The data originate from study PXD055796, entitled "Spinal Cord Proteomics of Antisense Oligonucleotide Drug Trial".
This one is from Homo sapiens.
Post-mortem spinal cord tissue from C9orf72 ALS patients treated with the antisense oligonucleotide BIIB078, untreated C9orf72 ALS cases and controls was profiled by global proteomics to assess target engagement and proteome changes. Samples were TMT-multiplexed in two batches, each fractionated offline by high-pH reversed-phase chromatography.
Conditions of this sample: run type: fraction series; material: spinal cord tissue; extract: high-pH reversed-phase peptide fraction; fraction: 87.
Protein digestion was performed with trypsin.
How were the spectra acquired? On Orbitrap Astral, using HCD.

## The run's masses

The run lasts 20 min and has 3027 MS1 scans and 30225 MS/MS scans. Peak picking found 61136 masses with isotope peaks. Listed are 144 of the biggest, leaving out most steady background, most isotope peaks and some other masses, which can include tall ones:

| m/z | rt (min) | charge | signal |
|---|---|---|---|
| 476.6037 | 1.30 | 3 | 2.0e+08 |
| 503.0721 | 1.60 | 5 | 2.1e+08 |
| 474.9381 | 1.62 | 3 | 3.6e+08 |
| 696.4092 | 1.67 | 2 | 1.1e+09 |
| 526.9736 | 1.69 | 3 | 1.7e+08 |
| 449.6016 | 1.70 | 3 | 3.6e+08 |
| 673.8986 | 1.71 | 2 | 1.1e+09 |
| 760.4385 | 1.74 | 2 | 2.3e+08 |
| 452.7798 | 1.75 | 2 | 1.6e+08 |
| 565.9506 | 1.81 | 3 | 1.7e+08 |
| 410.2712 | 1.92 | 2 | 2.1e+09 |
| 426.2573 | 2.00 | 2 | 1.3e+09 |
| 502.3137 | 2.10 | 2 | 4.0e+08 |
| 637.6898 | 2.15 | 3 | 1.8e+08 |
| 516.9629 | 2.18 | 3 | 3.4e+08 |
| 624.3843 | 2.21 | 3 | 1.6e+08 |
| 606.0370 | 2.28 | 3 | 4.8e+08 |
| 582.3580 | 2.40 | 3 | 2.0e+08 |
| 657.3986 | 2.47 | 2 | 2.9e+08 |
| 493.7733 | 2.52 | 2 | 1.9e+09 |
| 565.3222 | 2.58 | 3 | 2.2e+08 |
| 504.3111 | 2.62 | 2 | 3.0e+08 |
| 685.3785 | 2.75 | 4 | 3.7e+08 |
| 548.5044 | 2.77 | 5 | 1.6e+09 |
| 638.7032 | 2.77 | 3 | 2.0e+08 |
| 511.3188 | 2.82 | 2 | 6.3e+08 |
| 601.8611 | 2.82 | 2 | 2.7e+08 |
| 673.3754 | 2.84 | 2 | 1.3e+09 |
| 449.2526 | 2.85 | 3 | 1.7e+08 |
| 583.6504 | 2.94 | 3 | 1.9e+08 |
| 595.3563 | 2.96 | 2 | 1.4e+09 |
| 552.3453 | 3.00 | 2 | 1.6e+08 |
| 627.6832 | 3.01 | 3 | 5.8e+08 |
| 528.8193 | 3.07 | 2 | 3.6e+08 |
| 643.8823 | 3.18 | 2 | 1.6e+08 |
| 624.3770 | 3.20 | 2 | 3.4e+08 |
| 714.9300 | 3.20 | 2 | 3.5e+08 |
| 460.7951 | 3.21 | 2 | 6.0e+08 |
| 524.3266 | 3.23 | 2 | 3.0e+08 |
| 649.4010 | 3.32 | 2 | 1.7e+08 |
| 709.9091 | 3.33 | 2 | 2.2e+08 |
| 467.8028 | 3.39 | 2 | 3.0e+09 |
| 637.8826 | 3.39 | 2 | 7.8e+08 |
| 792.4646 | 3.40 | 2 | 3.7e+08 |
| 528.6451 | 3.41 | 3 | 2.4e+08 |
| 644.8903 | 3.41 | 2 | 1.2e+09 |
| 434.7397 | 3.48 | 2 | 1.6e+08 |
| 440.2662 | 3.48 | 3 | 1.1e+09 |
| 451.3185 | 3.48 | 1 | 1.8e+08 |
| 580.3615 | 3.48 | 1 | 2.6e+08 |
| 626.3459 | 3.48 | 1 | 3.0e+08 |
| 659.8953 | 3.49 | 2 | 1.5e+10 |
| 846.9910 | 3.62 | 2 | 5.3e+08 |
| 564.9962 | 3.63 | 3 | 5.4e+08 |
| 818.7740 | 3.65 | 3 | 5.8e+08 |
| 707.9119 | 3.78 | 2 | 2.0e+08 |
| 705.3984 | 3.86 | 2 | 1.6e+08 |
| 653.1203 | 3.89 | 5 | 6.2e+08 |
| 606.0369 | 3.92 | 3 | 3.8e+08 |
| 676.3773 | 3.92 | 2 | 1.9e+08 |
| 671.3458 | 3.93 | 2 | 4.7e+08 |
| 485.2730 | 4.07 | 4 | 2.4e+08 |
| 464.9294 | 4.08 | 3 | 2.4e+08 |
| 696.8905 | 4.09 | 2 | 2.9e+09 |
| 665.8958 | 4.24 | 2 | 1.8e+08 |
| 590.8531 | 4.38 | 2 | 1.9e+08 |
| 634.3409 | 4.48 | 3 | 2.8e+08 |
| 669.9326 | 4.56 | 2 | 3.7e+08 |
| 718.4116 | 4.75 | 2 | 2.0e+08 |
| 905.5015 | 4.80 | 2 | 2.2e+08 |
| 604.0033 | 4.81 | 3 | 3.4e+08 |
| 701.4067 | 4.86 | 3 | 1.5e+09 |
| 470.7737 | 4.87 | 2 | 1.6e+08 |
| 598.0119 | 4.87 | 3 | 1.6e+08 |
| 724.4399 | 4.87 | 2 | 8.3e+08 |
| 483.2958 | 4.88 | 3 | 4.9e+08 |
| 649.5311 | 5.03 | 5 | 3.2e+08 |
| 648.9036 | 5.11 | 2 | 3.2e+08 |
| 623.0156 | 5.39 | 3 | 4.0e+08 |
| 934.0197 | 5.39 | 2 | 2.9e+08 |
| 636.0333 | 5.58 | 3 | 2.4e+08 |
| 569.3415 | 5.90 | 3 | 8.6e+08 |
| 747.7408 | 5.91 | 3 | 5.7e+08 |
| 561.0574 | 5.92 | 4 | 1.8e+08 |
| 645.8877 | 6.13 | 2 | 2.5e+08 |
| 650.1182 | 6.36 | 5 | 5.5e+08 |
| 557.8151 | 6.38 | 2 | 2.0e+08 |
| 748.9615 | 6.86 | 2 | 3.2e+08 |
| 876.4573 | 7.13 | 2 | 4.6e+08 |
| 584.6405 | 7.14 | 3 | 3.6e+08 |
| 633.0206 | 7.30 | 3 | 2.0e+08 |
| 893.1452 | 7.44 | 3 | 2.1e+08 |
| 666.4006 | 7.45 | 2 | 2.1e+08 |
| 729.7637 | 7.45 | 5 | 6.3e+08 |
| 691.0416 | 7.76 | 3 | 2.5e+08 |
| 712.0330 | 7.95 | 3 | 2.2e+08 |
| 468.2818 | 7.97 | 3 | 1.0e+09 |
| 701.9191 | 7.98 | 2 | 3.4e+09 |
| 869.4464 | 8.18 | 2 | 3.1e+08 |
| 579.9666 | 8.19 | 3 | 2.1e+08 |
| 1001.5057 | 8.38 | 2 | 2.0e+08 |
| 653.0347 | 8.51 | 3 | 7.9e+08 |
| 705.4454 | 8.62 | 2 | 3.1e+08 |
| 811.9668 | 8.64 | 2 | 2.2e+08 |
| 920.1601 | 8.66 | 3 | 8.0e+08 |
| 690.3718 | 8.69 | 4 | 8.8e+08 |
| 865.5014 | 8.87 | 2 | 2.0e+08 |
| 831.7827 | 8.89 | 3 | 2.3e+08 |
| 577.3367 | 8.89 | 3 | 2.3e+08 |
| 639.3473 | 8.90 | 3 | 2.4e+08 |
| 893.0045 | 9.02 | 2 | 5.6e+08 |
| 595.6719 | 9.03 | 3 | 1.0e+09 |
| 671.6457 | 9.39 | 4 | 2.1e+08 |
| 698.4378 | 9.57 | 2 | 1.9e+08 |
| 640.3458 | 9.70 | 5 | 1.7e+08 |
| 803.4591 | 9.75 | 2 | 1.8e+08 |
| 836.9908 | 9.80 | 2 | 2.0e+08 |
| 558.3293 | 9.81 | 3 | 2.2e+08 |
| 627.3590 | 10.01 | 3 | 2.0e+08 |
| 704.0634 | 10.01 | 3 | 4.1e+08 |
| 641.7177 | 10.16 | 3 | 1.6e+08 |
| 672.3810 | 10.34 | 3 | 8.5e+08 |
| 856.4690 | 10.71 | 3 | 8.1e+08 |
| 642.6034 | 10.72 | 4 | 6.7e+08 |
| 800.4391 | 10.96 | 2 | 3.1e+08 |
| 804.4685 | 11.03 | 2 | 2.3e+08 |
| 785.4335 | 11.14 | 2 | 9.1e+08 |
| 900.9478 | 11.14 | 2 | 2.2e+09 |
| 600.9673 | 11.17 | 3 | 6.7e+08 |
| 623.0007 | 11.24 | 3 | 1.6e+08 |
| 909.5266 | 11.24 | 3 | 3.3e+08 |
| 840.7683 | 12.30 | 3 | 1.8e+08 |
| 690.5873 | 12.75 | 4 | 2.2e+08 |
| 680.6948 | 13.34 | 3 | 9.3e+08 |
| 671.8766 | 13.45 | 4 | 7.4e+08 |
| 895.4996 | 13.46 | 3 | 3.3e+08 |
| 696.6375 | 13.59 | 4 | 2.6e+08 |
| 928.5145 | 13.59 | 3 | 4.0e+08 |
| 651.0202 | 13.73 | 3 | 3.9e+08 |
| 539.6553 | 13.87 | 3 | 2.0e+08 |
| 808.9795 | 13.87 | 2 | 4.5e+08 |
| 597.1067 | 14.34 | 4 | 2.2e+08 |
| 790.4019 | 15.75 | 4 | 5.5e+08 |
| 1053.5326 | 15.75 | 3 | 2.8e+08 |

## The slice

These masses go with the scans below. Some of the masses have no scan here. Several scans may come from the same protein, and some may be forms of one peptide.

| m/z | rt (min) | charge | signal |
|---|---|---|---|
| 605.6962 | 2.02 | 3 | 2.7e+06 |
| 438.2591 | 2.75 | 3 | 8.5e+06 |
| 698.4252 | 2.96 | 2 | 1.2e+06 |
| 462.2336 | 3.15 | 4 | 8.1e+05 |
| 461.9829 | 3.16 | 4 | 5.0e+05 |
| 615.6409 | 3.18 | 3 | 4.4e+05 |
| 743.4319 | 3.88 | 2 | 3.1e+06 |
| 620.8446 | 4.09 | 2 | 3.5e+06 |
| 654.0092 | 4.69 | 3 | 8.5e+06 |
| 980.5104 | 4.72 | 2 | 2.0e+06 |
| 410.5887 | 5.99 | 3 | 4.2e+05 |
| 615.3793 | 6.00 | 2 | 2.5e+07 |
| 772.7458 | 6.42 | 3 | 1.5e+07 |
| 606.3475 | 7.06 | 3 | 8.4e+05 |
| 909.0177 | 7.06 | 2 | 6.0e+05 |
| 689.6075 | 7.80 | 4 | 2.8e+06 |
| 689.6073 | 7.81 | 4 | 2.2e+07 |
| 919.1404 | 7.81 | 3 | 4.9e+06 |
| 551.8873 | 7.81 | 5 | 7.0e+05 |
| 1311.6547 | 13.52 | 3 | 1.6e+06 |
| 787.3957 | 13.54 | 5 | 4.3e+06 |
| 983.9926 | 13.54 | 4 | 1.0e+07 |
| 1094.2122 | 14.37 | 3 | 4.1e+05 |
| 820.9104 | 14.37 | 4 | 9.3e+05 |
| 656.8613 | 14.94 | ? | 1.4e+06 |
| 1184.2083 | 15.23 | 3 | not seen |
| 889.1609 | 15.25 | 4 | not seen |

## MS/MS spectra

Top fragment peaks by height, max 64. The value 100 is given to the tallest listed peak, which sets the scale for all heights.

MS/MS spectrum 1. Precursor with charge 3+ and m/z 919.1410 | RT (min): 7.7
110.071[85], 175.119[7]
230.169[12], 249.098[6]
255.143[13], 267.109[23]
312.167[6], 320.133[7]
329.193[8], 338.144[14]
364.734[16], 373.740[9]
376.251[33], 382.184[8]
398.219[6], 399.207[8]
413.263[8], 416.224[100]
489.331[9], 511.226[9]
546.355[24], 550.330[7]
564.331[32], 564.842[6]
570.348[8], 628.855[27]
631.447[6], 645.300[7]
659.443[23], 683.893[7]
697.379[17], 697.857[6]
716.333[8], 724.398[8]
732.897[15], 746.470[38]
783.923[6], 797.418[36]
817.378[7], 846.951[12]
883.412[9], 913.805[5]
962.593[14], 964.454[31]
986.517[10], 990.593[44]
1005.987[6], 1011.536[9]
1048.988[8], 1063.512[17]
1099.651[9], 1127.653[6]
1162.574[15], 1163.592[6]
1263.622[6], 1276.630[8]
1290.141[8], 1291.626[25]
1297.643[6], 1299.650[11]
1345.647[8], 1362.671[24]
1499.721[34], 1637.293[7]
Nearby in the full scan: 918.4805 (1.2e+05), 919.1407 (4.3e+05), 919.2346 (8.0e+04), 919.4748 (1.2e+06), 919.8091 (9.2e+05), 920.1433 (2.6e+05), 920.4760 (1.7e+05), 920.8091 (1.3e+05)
Candidate sequences:
  [TMTpro]-ALGISPFHEHAEVVFTANDSGPR 0.99
Source protein: Transthyretin (TTR, P02766)
Interpreted peaks: 110.071 [imm(H)]; 175.119 [y1]; 249.098 [int HE-H2O]; 255.143 [y2-NH3]; 267.109 [int HE]; 312.167 [y3-NH3]; 320.133 [int EHA-H2O]; 329.193 [y3]; 338.144 [int EHA]; 376.251 [b1]; 382.184 [int PFH]; 398.219 [y4-H2O]; 416.224 [y4]; 489.331 [b2]; 511.226 [int PFHE]; 546.355 [b3]; 564.331 [b8++]; 628.855 [b9++]; 631.447 [a4]; 645.300 [y6]; 659.443 [b4]; 697.379 [b10++]; 716.333 [y7]; 732.897 [b11++]; 746.470 [b5]; 797.418 [b12++]; 817.378 [y8]; 846.951 [b13++]; 883.412 [y16++]; 962.593 [a7]; 964.454 [y9]; 990.593 [b7]; 1011.536 [b16-H2O++]; 1048.988 [y19++]; 1063.512 [y10]; 1099.651 [a8]; 1127.653 [b8]; 1162.574 [y11]; 1291.626 [y12]; 1345.647 [y13-NH3]; 1362.671 [y13]; 1499.721 [y14]

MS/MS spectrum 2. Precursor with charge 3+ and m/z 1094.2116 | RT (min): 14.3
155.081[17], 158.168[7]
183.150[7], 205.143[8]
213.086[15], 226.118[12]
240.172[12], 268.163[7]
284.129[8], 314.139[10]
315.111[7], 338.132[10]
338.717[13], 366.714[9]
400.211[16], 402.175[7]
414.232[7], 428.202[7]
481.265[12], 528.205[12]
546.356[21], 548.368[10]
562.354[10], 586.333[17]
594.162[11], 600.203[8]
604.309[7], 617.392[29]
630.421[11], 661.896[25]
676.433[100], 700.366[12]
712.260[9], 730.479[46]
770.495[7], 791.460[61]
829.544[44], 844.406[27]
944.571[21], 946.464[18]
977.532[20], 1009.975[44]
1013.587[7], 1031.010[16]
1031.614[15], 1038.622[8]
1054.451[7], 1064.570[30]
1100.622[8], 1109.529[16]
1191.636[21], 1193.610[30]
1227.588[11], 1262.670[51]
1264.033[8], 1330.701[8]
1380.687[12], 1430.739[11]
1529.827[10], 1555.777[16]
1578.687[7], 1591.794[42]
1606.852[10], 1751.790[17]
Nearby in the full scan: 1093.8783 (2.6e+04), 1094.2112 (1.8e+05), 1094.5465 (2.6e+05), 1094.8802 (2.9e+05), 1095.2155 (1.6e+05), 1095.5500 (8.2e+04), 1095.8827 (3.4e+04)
Candidate sequences:
  [TMTpro]-ALGALVDSC[Carbamidomethyl]APGLC[Carbamidomethyl]PDWESWDPQK[TMTpro] 0.99
Source protein: Filamin-B (FLNB, O75369)
Interpreted peaks: 155.081 [int PG]; 213.086 [int PD]; 226.118 [int PQ]; 268.163 [int PGL]; 338.717 [y3++]; 528.205 [int PDWE]; 546.356 [b3]; 562.354 [y2-NH3]; 617.392 [b4]; 676.433 [y3]; 730.479 [b5]; 791.460 [y4]; 829.544 [b6]; 944.571 [b7]; 977.532 [y5]; 1009.975 [y14++]; 1013.587 [b8-H2O]; 1031.614 [b8]; 1064.570 [y6]; 1191.636 [b9]; 1193.610 [y7]; 1262.670 [b10]; 1529.827 [b13]; 1591.794 [y10]; 1751.790 [y11]

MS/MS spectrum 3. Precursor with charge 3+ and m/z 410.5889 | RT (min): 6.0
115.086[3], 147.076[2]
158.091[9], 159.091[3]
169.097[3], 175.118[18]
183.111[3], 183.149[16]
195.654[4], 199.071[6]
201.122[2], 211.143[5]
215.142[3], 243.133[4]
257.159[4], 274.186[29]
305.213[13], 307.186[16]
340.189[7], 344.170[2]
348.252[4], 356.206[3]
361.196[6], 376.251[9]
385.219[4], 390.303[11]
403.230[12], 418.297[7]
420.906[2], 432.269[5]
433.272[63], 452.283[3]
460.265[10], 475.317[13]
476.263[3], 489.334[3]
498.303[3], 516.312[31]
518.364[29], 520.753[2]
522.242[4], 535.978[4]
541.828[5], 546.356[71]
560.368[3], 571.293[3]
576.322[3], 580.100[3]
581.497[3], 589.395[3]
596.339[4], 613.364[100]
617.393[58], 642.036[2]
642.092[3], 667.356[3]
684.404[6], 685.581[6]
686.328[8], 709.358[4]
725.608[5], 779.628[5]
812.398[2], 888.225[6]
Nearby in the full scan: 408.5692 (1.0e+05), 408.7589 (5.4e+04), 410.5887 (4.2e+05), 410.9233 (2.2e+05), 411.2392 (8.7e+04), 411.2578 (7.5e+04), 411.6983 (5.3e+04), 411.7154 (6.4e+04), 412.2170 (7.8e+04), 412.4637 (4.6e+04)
Candidate sequences:
  [TMTpro]-AGLAPLEVR 0.99
Source protein: Filamin-B (FLNB, O75369)
Interpreted peaks: 158.091 [y1-NH3]; 169.097 [int AP]; 175.118 [y1]; 183.149 [int PL-CO]; 211.143 [int PL]; 243.133 [int LE]; 257.159 [y2-NH3]; 274.186 [y2]; 305.213 [tag ion]; 307.186 [y5++]; 340.189 [int PLE]; 348.252 [a1]; 376.251 [b1]; 385.219 [y3-H2O]; 403.230 [y3]; 433.272 [b2]; 498.303 [y4-H2O]; 516.312 [y4]; 518.364 [a3]; 546.356 [b3]; 589.395 [a4]; 596.339 [y5-NH3]; 613.364 [y5]; 617.393 [b4]; 684.404 [y6]

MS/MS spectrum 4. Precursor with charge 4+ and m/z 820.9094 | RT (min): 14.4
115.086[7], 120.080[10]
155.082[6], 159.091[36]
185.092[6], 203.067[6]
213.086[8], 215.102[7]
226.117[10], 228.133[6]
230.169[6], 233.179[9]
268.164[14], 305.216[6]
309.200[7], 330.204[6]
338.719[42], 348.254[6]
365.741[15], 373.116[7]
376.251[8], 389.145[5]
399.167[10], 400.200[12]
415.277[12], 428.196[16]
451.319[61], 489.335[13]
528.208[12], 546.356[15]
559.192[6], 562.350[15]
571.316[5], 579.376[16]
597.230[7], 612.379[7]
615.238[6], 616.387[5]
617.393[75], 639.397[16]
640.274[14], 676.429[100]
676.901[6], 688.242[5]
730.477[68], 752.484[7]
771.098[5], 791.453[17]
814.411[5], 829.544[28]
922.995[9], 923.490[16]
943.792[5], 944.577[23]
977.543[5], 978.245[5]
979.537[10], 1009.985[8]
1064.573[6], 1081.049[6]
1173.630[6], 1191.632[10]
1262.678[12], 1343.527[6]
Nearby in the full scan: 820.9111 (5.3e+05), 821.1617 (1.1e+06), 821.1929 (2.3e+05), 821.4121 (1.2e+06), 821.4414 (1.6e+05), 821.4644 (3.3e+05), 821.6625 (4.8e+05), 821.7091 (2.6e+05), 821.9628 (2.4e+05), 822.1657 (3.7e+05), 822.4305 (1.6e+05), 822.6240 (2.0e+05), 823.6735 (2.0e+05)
The same neutral mass as scan 2, at another charge and at about the same time. Shared peaks include scan 2's b9, b10, y3, y3++, y4, y5, y6 and y14++.
Candidate sequences:
  [TMTpro]-ALGALVDSC[Carbamidomethyl]APGLC[Carbamidomethyl]PDWESWDPQK[TMTpro] 0.99
Source protein: Filamin-B (FLNB, O75369)
Interpreted peaks: 155.082 [int PG]; 159.091 [imm(W)]; 185.092 [int PD-CO]; 203.067 [int DS]; 213.086 [int PD]; 215.102 [int VD]; 226.117 [int PQ]; 268.164 [int PGL]; 305.216 [tag ion]; 330.204 [y3-NH3++]; 338.719 [y3++]; 348.254 [a1]; 373.116 [int C[Carbamidomethyl]PD]; 376.251 [b1]; 389.145 [int SWD]; 399.167 [int PDW]; 428.196 [int PGLC[Carbamidomethyl]]; 451.319 [y1]; 489.335 [b2]; 528.208 [int PDWE]; 546.356 [b3]; 559.192 [int C[Carbamidomethyl]PDW]; 562.350 [y2-NH3]; 579.376 [y2]; 615.238 [int PDWES]; 617.393 [b4]; 640.274 [int PGLC[Carbamidomethyl]PD]; 676.429 [y3]; 730.477 [b5]; 791.453 [y4]; 829.544 [b6]; 944.577 [b7]; 977.543 [y5]; 1009.985 [y14++]; 1064.573 [y6]; 1173.630 [b9-H2O]; 1191.632 [b9]; 1262.678 [b10]

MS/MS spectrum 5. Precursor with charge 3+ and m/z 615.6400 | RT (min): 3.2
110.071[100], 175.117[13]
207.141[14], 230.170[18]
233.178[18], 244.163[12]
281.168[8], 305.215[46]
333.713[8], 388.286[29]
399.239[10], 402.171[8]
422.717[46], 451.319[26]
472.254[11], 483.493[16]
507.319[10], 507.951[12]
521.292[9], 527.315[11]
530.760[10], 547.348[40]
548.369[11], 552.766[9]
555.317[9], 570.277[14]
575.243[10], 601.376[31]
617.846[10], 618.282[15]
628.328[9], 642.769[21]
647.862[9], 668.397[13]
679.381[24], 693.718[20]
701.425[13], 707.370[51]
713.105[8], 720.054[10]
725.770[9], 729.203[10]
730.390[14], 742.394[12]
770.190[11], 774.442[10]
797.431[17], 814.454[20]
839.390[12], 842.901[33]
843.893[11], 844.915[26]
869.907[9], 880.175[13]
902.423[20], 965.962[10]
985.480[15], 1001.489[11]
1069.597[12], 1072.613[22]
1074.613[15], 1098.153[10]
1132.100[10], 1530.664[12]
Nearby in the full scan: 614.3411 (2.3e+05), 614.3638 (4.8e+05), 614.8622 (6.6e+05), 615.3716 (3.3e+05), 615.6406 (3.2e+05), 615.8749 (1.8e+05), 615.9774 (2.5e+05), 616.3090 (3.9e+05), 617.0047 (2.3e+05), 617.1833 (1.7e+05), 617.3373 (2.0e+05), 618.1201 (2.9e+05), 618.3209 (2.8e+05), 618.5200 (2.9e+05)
Candidate sequences:
  [TMTpro]-ELC[Carbamidomethyl]HVC[Carbamidomethyl]C[Carbamidomethyl]MK[TMTpro] 0.99
Source protein: Disintegrin and metalloproteinase domain-containing protein 10 (ADAM10, O14672)
Interpreted peaks: 110.071 [imm(H)]; 305.215 [tag ion]; 422.717 [b4++]; 451.319 [y1]; 472.254 [b5++]; 547.348 [b2]; 679.381 [a3]; 707.370 [b3]; 742.394 [y3]; 902.423 [y4]; 1001.489 [y5]

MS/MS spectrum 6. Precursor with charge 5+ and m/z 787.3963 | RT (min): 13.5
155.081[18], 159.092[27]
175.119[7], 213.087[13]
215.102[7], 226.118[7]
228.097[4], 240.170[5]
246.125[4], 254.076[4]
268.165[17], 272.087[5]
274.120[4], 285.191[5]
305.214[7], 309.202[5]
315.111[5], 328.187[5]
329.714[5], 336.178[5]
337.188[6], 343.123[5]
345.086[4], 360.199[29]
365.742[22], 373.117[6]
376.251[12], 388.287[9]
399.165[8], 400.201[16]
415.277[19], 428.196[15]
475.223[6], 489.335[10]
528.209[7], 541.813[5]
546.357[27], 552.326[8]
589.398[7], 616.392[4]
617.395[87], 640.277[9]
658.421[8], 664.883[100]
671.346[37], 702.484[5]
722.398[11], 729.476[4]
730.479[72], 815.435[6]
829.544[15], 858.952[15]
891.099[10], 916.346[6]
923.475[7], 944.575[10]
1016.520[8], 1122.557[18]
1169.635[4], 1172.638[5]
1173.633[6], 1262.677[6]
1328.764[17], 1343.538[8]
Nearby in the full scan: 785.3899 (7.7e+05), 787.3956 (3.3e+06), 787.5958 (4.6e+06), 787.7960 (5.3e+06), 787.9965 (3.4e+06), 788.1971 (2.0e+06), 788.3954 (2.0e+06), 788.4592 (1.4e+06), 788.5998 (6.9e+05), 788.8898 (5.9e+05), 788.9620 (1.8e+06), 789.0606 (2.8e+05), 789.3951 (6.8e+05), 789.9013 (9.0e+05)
Compared with scan 2, this peptide measures about 652.33 Da heavier. The peaks in common include scan 2's b3, b4, b5, b6, b7 and b10. Moved by the same mass, divided by the ion's charge: scan 2's y3 to 1328.764 (y9 here), y3++ to 664.883 (y9++ here).
Candidate sequences:
  [TMTpro]-ALGALVDSC[Carbamidomethyl]APGLC[Carbamidomethyl]PDWESWDPQK[TMTpro]PVDNAR 0.99
Source protein: Filamin-B (FLNB, O75369)
Interpreted peaks: 155.081 [int PG]; 159.092 [imm(W)]; 175.119 [y1]; 213.087 [int PD]; 215.102 [int VD]; 226.118 [int PQ]; 246.125 [int LC[Carbamidomethyl]-CO]; 268.165 [int PGL]; 274.120 [int LC[Carbamidomethyl]]; 305.214 [tag ion]; 328.187 [int LVD]; 336.178 [y6++]; 360.199 [y3]; 373.117 [int C[Carbamidomethyl]PD]; 376.251 [b1]; 399.165 [int PDW]; 428.196 [int PGLC[Carbamidomethyl]]; 475.223 [y4]; 489.335 [b2]; 528.209 [int PDWE]; 546.357 [b3]; 552.326 [y7++]; 589.398 [a4]; 617.395 [b4]; 640.277 [int PGLC[Carbamidomethyl]PD]; 658.421 [int PQK[TMTpro]]; 664.883 [y9++]; 671.346 [y6]; 702.484 [a5]; 722.398 [y10++]; 730.479 [b5]; 815.435 [y11++]; 829.544 [b6]; 858.952 [y12++]; 891.099 [y20+++]; 923.475 [y13++]; 944.575 [b7]; 1016.520 [y14++]; 1122.557 [y16++]; 1173.633 [b9-H2O]; 1262.677 [b10]; 1328.764 [y9]

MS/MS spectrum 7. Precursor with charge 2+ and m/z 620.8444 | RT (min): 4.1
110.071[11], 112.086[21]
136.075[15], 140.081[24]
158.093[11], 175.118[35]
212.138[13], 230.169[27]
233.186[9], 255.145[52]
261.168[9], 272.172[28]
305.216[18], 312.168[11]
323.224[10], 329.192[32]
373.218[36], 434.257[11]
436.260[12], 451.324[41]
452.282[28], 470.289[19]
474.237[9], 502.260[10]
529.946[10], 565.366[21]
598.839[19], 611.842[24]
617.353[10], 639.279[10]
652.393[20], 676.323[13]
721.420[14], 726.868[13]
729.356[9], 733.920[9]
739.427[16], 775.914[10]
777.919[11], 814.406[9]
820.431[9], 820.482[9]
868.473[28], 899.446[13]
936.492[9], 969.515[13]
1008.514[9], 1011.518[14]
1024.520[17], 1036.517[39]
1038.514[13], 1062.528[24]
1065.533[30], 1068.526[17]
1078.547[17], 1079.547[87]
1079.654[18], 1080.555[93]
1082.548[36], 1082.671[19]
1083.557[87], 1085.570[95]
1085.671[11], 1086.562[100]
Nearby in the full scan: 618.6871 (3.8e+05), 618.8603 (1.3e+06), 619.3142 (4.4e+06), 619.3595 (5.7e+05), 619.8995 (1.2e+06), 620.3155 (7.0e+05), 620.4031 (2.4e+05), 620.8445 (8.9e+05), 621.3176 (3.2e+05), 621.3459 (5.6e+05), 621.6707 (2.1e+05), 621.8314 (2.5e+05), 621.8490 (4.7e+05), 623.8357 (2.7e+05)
Candidate sequences:
  [TMTpro]-FLSSETPR 0.99
Source protein: Malonate--CoA ligase ACSF3, mitochondrial (ACSF3, Q4G176)
Interpreted peaks: 112.086 [imm(R-NH3)]; 158.093 [y1-NH3]; 175.118 [y1]; 255.145 [y2-NH3]; 272.172 [y2]; 305.216 [tag ion]; 373.218 [y3]; 452.282 [b1]; 502.260 [y4]; 565.366 [b2]; 611.842 [parent-H2O++]; 652.393 [b3]; 676.323 [y6]; 721.420 [b4-H2O]; 739.427 [b4]; 868.473 [b5]; 969.515 [b6]

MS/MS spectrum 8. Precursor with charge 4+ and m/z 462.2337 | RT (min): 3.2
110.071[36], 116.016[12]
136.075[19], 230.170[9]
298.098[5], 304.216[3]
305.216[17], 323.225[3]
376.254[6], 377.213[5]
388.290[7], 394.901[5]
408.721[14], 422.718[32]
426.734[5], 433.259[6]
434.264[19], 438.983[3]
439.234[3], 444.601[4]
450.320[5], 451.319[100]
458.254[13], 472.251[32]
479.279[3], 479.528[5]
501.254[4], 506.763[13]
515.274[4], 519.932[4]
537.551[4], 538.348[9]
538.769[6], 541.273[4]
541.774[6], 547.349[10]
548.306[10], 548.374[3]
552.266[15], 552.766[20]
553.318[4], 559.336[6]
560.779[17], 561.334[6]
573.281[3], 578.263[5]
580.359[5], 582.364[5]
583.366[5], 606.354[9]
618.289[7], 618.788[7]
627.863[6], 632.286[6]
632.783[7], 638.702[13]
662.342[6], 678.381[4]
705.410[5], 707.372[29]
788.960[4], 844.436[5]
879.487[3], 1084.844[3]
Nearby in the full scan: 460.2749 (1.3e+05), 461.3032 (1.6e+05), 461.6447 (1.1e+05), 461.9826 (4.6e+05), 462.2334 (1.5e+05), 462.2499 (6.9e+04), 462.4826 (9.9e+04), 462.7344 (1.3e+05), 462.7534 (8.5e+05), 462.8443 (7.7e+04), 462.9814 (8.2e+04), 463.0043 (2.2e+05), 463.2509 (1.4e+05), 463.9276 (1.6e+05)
Candidate sequences:
  [TMTpro]-ELC[Carbamidomethyl]HVC[Carbamidomethyl]C[Carbamidomethyl]MK[TMTpro] at M+1 0.99
Source protein: Disintegrin and metalloproteinase domain-containing protein 10 (ADAM10, O14672)
Interpreted peaks: 110.071 [imm(H)]; 298.098 [int C[Carbamidomethyl]H]; 305.216 [tag ion]; 422.718 [b4++]; 434.264 [b1]; 451.319 [y1]; 472.251 [b5++]; 501.254 [y5++]; 547.349 [b2]; 552.266 [b6++]; 552.766 [b6++ 13C]; 582.364 [y2]; 583.366 [y2 13C]; 632.286 [b7++]; 632.783 [b7++ 13C]; 707.372 [b3]; 844.436 [b4]

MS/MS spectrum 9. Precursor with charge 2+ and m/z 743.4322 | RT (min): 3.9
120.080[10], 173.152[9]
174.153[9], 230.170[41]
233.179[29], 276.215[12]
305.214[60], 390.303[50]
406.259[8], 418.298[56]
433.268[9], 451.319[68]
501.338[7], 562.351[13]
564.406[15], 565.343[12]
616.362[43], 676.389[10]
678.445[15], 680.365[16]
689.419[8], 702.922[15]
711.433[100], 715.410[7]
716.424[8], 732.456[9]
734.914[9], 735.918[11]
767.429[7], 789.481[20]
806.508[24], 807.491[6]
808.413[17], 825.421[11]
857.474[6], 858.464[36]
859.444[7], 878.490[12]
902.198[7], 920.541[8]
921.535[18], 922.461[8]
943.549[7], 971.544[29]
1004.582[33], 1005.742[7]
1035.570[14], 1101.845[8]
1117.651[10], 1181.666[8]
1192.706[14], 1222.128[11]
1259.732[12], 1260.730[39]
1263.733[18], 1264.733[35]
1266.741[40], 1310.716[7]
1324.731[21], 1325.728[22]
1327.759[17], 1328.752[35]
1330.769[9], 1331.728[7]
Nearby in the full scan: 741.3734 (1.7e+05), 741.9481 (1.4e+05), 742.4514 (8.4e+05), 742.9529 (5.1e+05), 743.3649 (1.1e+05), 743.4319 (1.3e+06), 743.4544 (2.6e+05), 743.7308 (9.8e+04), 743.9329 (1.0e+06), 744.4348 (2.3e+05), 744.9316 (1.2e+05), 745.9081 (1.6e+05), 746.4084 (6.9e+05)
Candidate sequences:
  [TMTpro]-LM[Oxidation]DQNLK[TMTpro] 0.99
Source protein: Isoform 2 of Tropomyosin alpha-3 chain (TPM3, P06753-2) (or a close relative)
Interpreted peaks: 305.214 [tag ion]; 390.303 [a1]; 418.298 [b1]; 451.319 [y1]; 501.338 [b2-CH4SO]; 564.406 [y2]; 565.343 [b2]; 616.362 [b3-CH4SO]; 678.445 [y3]; 680.365 [b3]; 711.433 [parent-CH4SO++]; 734.914 [parent-NH3++]; 789.481 [y4-NH3]; 806.508 [y4]; 808.413 [b4]; 858.464 [b5-CH4SO]; 921.535 [y5]; 922.461 [b5]; 971.544 [b6-CH4SO]

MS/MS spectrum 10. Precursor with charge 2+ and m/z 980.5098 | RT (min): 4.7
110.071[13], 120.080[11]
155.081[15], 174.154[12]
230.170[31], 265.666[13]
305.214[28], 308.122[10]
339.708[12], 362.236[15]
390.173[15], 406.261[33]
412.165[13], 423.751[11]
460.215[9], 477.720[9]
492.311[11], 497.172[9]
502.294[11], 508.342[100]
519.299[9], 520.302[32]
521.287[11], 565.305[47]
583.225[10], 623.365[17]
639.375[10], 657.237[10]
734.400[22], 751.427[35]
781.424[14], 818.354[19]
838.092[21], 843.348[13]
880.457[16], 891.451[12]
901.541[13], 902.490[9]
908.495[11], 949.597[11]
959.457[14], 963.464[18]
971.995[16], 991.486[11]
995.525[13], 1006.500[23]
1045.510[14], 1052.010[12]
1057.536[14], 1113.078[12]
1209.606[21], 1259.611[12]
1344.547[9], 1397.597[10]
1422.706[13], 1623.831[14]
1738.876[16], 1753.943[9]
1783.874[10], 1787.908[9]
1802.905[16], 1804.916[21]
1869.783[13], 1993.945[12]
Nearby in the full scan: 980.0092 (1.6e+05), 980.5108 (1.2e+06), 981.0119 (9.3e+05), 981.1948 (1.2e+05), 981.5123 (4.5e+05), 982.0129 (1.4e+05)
Candidate sequences:
  [TMTpro]-TNFNQNWQDGK[TMTpro] 0.99
Source protein: Filamin-B (FLNB, O75369)
Interpreted peaks: 120.080 [imm(F)]; 305.214 [tag ion]; 406.261 [b1]; 492.311 [a2]; 502.294 [b2-H2O]; 508.342 [y2]; 520.302 [b2]; 623.365 [y3]; 639.375 [a3]; 734.400 [y4-NH3]; 751.427 [y4]; 781.424 [b4]; 891.451 [b5-H2O]; 971.995 [parent-NH3++]; 1006.500 [b6-NH3]; 1209.606 [b7]; 1422.706 [y9-H2O]

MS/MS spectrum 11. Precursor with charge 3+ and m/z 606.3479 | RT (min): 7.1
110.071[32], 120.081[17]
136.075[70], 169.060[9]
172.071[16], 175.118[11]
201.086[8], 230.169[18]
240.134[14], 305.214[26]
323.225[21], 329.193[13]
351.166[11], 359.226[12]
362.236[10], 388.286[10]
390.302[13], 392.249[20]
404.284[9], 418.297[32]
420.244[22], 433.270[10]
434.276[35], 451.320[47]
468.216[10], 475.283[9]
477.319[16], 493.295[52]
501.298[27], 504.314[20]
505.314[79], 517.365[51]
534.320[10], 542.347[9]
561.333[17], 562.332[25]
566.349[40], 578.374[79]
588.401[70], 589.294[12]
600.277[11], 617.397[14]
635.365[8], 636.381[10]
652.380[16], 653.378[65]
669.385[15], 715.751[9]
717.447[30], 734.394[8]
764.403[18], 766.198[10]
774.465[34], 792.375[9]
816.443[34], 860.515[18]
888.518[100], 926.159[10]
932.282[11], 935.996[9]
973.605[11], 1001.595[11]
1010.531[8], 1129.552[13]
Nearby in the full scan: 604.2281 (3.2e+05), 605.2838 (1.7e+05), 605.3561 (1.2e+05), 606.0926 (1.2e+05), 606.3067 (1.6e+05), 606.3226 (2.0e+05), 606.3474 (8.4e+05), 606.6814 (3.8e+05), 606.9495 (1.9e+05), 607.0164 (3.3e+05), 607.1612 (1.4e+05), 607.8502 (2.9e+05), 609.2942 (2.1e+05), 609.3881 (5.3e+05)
Candidate sequences:
  [TMTpro]-LVAEGNLYSDK[TMTpro] 0.99
Source protein: Spectrin beta chain, erythrocytic (SPTB, P11277)
Interpreted peaks: 136.075 [imm(Y)]; 172.071 [int GN]; 201.086 [int AE]; 305.214 [tag ion]; 390.302 [a1]; 418.297 [b1]; 451.320 [y1]; 517.365 [b2]; 566.349 [y2]; 588.401 [b3]; 635.365 [y3-H2O]; 653.378 [y3]; 717.447 [b4]; 774.465 [b5]; 816.443 [y4]; 860.515 [a6]; 888.518 [b6]; 973.605 [a7]; 1001.595 [b7]

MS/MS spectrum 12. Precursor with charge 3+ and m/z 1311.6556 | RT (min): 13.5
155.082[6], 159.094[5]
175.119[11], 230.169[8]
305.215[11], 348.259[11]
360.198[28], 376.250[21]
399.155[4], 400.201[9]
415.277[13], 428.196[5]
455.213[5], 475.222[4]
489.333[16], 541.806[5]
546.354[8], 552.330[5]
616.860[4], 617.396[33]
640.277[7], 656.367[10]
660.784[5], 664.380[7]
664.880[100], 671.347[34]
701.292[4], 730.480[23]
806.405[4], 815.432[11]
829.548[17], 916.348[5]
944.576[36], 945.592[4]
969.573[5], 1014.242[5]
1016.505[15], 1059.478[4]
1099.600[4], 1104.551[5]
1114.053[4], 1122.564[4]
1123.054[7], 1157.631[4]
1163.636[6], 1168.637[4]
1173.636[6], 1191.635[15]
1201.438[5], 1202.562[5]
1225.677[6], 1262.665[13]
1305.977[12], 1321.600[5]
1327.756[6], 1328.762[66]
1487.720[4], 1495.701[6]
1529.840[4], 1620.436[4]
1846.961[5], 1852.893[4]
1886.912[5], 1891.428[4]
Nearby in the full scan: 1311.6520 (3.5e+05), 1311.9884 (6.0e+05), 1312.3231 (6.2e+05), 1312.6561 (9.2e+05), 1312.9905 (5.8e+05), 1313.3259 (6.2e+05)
The same neutral mass as scan 6, at another charge and at about the same time. Recurring here: that scan's y4, y6, y7++, y9, y9++, y11++, y14++ and y16++.
Candidate sequences:
  [TMTpro]-ALGALVDSC[Carbamidomethyl]APGLC[Carbamidomethyl]PDWESWDPQK[TMTpro]PVDNAR 0.99
Source protein: Filamin-B (FLNB, O75369)
Interpreted peaks: 155.082 [int PG]; 159.094 [imm(W)]; 175.119 [y1]; 305.215 [tag ion]; 348.259 [a1]; 360.198 [y3]; 376.250 [b1]; 428.196 [int PGLC[Carbamidomethyl]]; 475.222 [y4]; 489.333 [b2]; 546.354 [b3]; 552.330 [y7++]; 617.396 [b4]; 640.277 [int PGLC[Carbamidomethyl]PD]; 656.367 [y9-NH3++]; 664.880 [y9++]; 671.347 [y6]; 730.480 [b5]; 815.432 [y11++]; 829.548 [b6]; 944.576 [b7]; 969.573 [int PQK[TMTpro]PVD]; 1016.505 [y14++]; 1114.053 [y16-NH3++]; 1122.564 [y16++]; 1163.636 [a9]; 1173.636 [b9-H2O]; 1191.635 [b9]; 1202.562 [y17++]; 1262.665 [b10]; 1305.977 [parent-NH3+++]; 1328.762 [y9]; 1529.840 [b13]

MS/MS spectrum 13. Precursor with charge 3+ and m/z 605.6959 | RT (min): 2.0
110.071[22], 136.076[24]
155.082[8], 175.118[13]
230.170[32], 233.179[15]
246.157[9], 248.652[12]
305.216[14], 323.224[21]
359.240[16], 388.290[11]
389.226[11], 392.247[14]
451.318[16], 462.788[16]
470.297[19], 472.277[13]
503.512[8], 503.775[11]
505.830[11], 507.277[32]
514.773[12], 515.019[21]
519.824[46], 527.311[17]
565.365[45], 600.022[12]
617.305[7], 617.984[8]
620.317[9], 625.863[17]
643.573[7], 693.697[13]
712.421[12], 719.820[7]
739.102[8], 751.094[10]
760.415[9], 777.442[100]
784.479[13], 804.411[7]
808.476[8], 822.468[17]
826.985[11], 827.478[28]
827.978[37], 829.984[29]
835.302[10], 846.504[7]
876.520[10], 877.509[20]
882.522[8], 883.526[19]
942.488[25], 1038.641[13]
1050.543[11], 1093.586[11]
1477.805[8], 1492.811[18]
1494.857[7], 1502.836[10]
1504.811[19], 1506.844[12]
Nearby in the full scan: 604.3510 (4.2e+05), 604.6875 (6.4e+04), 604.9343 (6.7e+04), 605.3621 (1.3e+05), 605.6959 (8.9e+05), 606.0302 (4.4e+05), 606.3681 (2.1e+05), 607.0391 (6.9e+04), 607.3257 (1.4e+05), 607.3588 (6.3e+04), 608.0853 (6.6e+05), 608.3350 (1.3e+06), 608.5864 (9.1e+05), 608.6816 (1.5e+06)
Candidate sequences:
  [TMTpro]-SDK[TMTpro]VPDNK[TMTpro] 0.99
Source protein: Coatomer subunit gamma-1 (COPG1, Q9Y678)
Interpreted peaks: 305.216 [tag ion]; 389.226 [y4++]; 392.247 [b1]; 451.318 [y1]; 470.297 [b3++]; 507.277 [b2]; 519.824 [b4++]; 565.365 [y2]; 600.022 [parent-NH3+++]; 625.863 [b6++]; 712.421 [y7++]; 760.415 [y4-NH3]; 777.442 [y4]; 876.520 [y5]; 1038.641 [b4]

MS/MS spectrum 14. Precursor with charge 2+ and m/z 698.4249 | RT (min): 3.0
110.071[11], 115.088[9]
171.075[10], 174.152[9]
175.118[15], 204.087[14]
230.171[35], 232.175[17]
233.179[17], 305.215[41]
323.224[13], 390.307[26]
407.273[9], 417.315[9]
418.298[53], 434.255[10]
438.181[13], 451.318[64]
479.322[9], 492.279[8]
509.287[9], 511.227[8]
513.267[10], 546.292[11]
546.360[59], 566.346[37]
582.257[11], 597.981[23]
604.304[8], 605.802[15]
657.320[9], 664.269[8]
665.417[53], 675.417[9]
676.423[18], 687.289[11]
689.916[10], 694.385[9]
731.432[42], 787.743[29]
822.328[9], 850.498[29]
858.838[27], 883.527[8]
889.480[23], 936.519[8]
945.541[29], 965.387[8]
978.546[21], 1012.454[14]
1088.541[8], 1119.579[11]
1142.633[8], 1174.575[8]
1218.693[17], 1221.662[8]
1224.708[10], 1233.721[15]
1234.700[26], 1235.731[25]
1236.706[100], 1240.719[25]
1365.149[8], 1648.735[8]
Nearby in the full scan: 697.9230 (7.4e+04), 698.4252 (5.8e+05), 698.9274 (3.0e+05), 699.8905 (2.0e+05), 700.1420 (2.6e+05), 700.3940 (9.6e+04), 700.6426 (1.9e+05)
Candidate sequences:
  [TMTpro]-LQGQVDK[TMTpro] 0.98
Source protein: Spectrin beta chain, erythrocytic (SPTB, P11277)
Interpreted peaks: 305.215 [tag ion]; 390.307 [a1]; 418.298 [b1]; 451.318 [y1]; 546.360 [b2]; 566.346 [y2]; 665.417 [y3]; 689.916 [parent-NH3++]; 731.432 [b4]; 850.498 [y5]; 945.541 [b6]; 978.546 [y6]

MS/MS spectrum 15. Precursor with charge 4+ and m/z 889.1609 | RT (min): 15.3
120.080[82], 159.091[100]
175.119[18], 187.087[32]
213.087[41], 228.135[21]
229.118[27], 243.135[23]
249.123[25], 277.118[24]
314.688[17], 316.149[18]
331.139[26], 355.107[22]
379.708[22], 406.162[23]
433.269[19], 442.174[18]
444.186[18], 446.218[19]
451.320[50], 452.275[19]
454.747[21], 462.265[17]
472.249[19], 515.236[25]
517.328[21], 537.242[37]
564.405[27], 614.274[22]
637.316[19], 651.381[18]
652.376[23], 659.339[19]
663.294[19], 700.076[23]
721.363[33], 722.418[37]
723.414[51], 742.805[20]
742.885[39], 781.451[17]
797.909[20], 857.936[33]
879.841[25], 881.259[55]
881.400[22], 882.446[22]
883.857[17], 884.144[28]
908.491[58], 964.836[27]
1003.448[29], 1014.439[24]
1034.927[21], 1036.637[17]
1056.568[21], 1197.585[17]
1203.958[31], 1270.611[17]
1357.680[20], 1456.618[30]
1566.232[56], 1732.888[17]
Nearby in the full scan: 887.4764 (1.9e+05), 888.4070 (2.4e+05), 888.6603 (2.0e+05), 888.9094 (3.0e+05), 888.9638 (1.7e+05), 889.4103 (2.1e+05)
Candidate sequences:
  [TMTpro]-QFAAWFEEAVQC[Carbamidomethyl]PDIGEANAMC[Carbamidomethyl]LATC[Carbamidomethyl]TR at M+3 0.90
Source protein: Pyridoxine-5'-phosphate oxidase (PNPO, Q9NVS9)
Interpreted peaks: 120.080 [imm(F)]; 159.091 [imm(W)]; 175.119 [y1]; 406.162 [int FEE]; 433.269 [b1]; 537.242 [y4]; 651.381 [b3]; 721.363 [y6]; 722.418 [b4]; 881.400 [y7]; 884.144 [parent-NH3++++]; 908.491 [b5]

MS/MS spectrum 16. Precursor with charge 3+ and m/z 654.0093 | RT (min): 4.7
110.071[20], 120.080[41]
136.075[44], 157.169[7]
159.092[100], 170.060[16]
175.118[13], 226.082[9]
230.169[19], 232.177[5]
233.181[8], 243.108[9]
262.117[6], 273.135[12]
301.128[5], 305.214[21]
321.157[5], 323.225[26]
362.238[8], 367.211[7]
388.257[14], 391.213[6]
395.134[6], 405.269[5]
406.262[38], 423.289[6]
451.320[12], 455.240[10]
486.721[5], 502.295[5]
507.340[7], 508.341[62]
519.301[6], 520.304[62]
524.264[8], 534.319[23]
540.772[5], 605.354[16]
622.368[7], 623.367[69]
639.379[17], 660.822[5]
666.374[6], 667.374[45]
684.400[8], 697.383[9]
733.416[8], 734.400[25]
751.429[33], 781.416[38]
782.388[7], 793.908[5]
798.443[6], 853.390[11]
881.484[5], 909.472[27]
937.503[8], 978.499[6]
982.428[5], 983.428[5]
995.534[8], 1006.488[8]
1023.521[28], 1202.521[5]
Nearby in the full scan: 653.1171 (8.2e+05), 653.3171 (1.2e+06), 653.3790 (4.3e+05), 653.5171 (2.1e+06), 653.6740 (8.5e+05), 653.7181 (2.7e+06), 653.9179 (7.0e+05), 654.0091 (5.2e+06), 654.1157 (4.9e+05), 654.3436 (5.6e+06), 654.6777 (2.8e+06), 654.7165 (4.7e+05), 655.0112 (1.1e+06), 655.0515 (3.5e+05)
The same neutral mass as scan 10, in a different charge state and at about the same time. Recurring here: that scan's b1, b2, b4, y2, y3 and y4.
Candidate sequences:
  [TMTpro]-TNFNQNWQDGK[TMTpro] 0.99
Source protein: Filamin-B (FLNB, O75369)
Interpreted peaks: 120.080 [imm(F)]; 159.092 [imm(W)]; 243.108 [int NQ]; 262.117 [int NF]; 273.135 [int NW-CO]; 301.128 [int NW]; 305.214 [tag ion]; 367.211 [y4-H2O++]; 406.262 [b1]; 451.320 [y1]; 502.295 [b2-H2O]; 508.341 [y2]; 520.304 [b2]; 605.354 [y3-H2O]; 623.367 [y3]; 639.379 [a3]; 667.374 [b3]; 733.416 [y4-H2O]; 734.400 [y4-NH3]; 751.429 [y4]; 781.416 [b4]; 881.484 [a5]; 909.472 [b5]; 937.503 [y5]; 1006.488 [b6-NH3]; 1023.521 [b6]

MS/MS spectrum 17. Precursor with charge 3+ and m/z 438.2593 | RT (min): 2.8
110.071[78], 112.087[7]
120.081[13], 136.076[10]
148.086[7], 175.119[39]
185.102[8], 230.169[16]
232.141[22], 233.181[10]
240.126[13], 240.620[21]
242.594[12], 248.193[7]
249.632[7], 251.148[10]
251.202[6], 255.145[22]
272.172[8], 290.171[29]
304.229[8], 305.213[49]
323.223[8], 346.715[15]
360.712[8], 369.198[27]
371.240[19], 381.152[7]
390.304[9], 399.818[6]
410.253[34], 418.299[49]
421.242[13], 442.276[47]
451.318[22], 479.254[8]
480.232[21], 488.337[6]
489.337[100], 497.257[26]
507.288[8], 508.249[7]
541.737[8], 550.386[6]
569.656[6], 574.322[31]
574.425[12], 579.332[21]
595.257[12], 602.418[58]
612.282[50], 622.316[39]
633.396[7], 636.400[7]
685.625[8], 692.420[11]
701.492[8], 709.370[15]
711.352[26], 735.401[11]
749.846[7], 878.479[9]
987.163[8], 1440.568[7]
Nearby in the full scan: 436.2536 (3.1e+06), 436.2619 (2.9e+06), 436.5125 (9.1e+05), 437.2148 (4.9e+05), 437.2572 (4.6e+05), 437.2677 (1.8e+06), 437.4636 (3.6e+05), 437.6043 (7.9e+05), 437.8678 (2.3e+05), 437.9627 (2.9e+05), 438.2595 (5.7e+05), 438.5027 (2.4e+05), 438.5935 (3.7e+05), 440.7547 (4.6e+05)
Candidate sequences:
  [TMTpro]-IALVDQHGR 0.99
Source protein: Malonate--CoA ligase ACSF3, mitochondrial (ACSF3, Q4G176)
Interpreted peaks: 110.071 [imm(H)]; 112.087 [imm(R-NH3)]; 175.119 [y1]; 185.102 [y3++]; 232.141 [y2]; 240.620 [y4-NH3++]; 305.213 [tag ion]; 369.198 [y3]; 381.152 [int DQH]; 390.304 [a1]; 418.299 [b1]; 480.232 [y4-NH3]; 489.337 [b2]; 497.257 [y4]; 574.425 [a3]; 595.257 [y5-NH3]; 602.418 [b3]; 612.282 [y5]; 701.492 [b4]; 711.352 [y6]
Likely also present: [TMTpro]-MADLHAVPR, charge 3, m/z 438.58; its peaks: 272.172 [y2]; 371.240 [y3]; 442.276 [y4]; 507.288 [b2]; 579.332 [y5]; 622.316 [b3]; 692.420 [y6]; 735.401 [b4]; 878.479 [y8]

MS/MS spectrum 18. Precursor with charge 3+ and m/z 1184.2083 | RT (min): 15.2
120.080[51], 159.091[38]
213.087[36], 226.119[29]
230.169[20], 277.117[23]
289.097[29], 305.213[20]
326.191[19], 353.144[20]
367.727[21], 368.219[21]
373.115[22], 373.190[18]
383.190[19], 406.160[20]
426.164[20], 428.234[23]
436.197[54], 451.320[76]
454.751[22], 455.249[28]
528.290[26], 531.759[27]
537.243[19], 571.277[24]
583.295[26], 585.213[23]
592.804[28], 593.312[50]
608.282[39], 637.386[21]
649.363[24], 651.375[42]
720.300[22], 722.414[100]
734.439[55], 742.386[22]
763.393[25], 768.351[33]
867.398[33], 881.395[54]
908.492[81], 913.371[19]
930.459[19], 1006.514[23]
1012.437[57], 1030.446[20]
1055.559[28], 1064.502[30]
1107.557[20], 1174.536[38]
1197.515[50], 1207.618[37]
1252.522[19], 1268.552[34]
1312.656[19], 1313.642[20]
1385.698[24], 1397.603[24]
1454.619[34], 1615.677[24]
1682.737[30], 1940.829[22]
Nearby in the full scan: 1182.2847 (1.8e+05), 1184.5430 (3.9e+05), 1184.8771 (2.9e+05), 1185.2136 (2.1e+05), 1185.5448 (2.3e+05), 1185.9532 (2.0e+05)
Candidate sequences:
  [TMTpro]-QFAAWFEEAVQC[Carbamidomethyl]PDIGEANAMC[Carbamidomethyl]LATC[Carbamidomethyl]TR 0.99
Source protein: Pyridoxine-5'-phosphate oxidase (PNPO, Q9NVS9)
Interpreted peaks: 120.080 [imm(F)]; 159.091 [imm(W)]; 305.213 [tag ion]; 373.115 [int C[Carbamidomethyl]PD]; 383.190 [int PDIG]; 406.160 [int FEE]; 436.197 [y3]; 537.243 [y4]; 608.282 [y5]; 651.375 [b3]; 722.414 [b4]; 881.395 [y7]; 908.492 [b5]; 1012.437 [y8]; 1055.559 [b6]; 1197.515 [y10]; 1268.552 [y11]; 1313.642 [b8]; 1397.603 [y12]; 1454.619 [y13]; 1682.737 [y15]

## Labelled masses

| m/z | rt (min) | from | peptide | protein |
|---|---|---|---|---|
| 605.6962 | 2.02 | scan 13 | [TMTpro]-SDK[TMTpro]VPDNK[TMTpro] | COPG1 |
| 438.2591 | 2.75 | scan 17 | [TMTpro]-IALVDQHGR | ACSF3 |
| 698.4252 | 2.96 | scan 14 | [TMTpro]-LQGQVDK[TMTpro] | SPTB |
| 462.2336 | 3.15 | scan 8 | [TMTpro]-ELC[Carbamidomethyl]HVC[Carbamidomethyl]C[Carbamidomethyl]MK[TMTpro] at M+1 | ADAM10 |
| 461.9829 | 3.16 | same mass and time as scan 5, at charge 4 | [TMTpro]-ELC[Carbamidomethyl]HVC[Carbamidomethyl]C[Carbamidomethyl]MK[TMTpro] | ADAM10 |
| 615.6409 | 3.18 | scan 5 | [TMTpro]-ELC[Carbamidomethyl]HVC[Carbamidomethyl]C[Carbamidomethyl]MK[TMTpro] | ADAM10 |
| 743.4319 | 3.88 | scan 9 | [TMTpro]-LM[Oxidation]DQNLK[TMTpro] | TPM3 (or a close relative) |
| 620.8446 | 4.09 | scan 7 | [TMTpro]-FLSSETPR | ACSF3 |
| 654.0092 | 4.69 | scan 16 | [TMTpro]-TNFNQNWQDGK[TMTpro] | FLNB |
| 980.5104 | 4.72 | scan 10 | [TMTpro]-TNFNQNWQDGK[TMTpro] | FLNB |
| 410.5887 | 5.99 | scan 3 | [TMTpro]-AGLAPLEVR | FLNB |
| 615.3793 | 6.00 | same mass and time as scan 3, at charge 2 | [TMTpro]-AGLAPLEVR | FLNB |
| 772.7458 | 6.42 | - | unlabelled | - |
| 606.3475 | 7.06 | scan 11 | [TMTpro]-LVAEGNLYSDK[TMTpro] | SPTB |
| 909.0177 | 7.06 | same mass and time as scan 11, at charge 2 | [TMTpro]-LVAEGNLYSDK[TMTpro] | SPTB |
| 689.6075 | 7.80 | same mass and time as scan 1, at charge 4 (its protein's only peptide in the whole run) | [TMTpro]-ALGISPFHEHAEVVFTANDSGPR | TTR (rests on one peptide) |
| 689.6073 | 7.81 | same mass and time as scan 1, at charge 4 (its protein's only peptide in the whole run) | [TMTpro]-ALGISPFHEHAEVVFTANDSGPR | TTR (rests on one peptide) |
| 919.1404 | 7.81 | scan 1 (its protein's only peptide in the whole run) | [TMTpro]-ALGISPFHEHAEVVFTANDSGPR | TTR (rests on one peptide) |
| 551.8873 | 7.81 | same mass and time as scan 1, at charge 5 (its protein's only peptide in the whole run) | [TMTpro]-ALGISPFHEHAEVVFTANDSGPR | TTR (rests on one peptide) |
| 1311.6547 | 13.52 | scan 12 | [TMTpro]-ALGALVDSC[Carbamidomethyl]APGLC[Carbamidomethyl]PDWESWDPQK[TMTpro]PVDNAR | FLNB |
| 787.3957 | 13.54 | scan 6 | [TMTpro]-ALGALVDSC[Carbamidomethyl]APGLC[Carbamidomethyl]PDWESWDPQK[TMTpro]PVDNAR | FLNB |
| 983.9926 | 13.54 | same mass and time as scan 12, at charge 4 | [TMTpro]-ALGALVDSC[Carbamidomethyl]APGLC[Carbamidomethyl]PDWESWDPQK[TMTpro]PVDNAR | FLNB |
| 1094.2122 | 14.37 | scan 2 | [TMTpro]-ALGALVDSC[Carbamidomethyl]APGLC[Carbamidomethyl]PDWESWDPQK[TMTpro] | FLNB |
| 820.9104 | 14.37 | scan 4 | [TMTpro]-ALGALVDSC[Carbamidomethyl]APGLC[Carbamidomethyl]PDWESWDPQK[TMTpro] | FLNB |
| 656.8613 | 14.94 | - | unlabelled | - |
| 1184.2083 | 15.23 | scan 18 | [TMTpro]-QFAAWFEEAVQC[Carbamidomethyl]PDIGEANAMC[Carbamidomethyl]LATC[Carbamidomethyl]TR | PNPO |
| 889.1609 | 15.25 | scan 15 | [TMTpro]-QFAAWFEEAVQC[Carbamidomethyl]PDIGEANAMC[Carbamidomethyl]LATC[Carbamidomethyl]TR at M+3 | PNPO |

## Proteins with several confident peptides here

- Scans 2, 3, 4, 6, 10, 12 and 16: 4 peptides of Filamin-B (FLNB, O75369). These scans cover residues 159-199 and 1450-1458 of its 2602 residues.
- Scans 7 and 17: 2 peptides of Malonate--CoA ligase ACSF3, mitochondrial (ACSF3, Q4G176). These scans cover residues 57-65 and 279-286 of its 576 residues.
- Scans 11 and 14: 2 peptides of Spectrin beta chain, erythrocytic (SPTB, P11277). These scans cover residues 1234-1244 and 1664-1670 of its 2137 residues.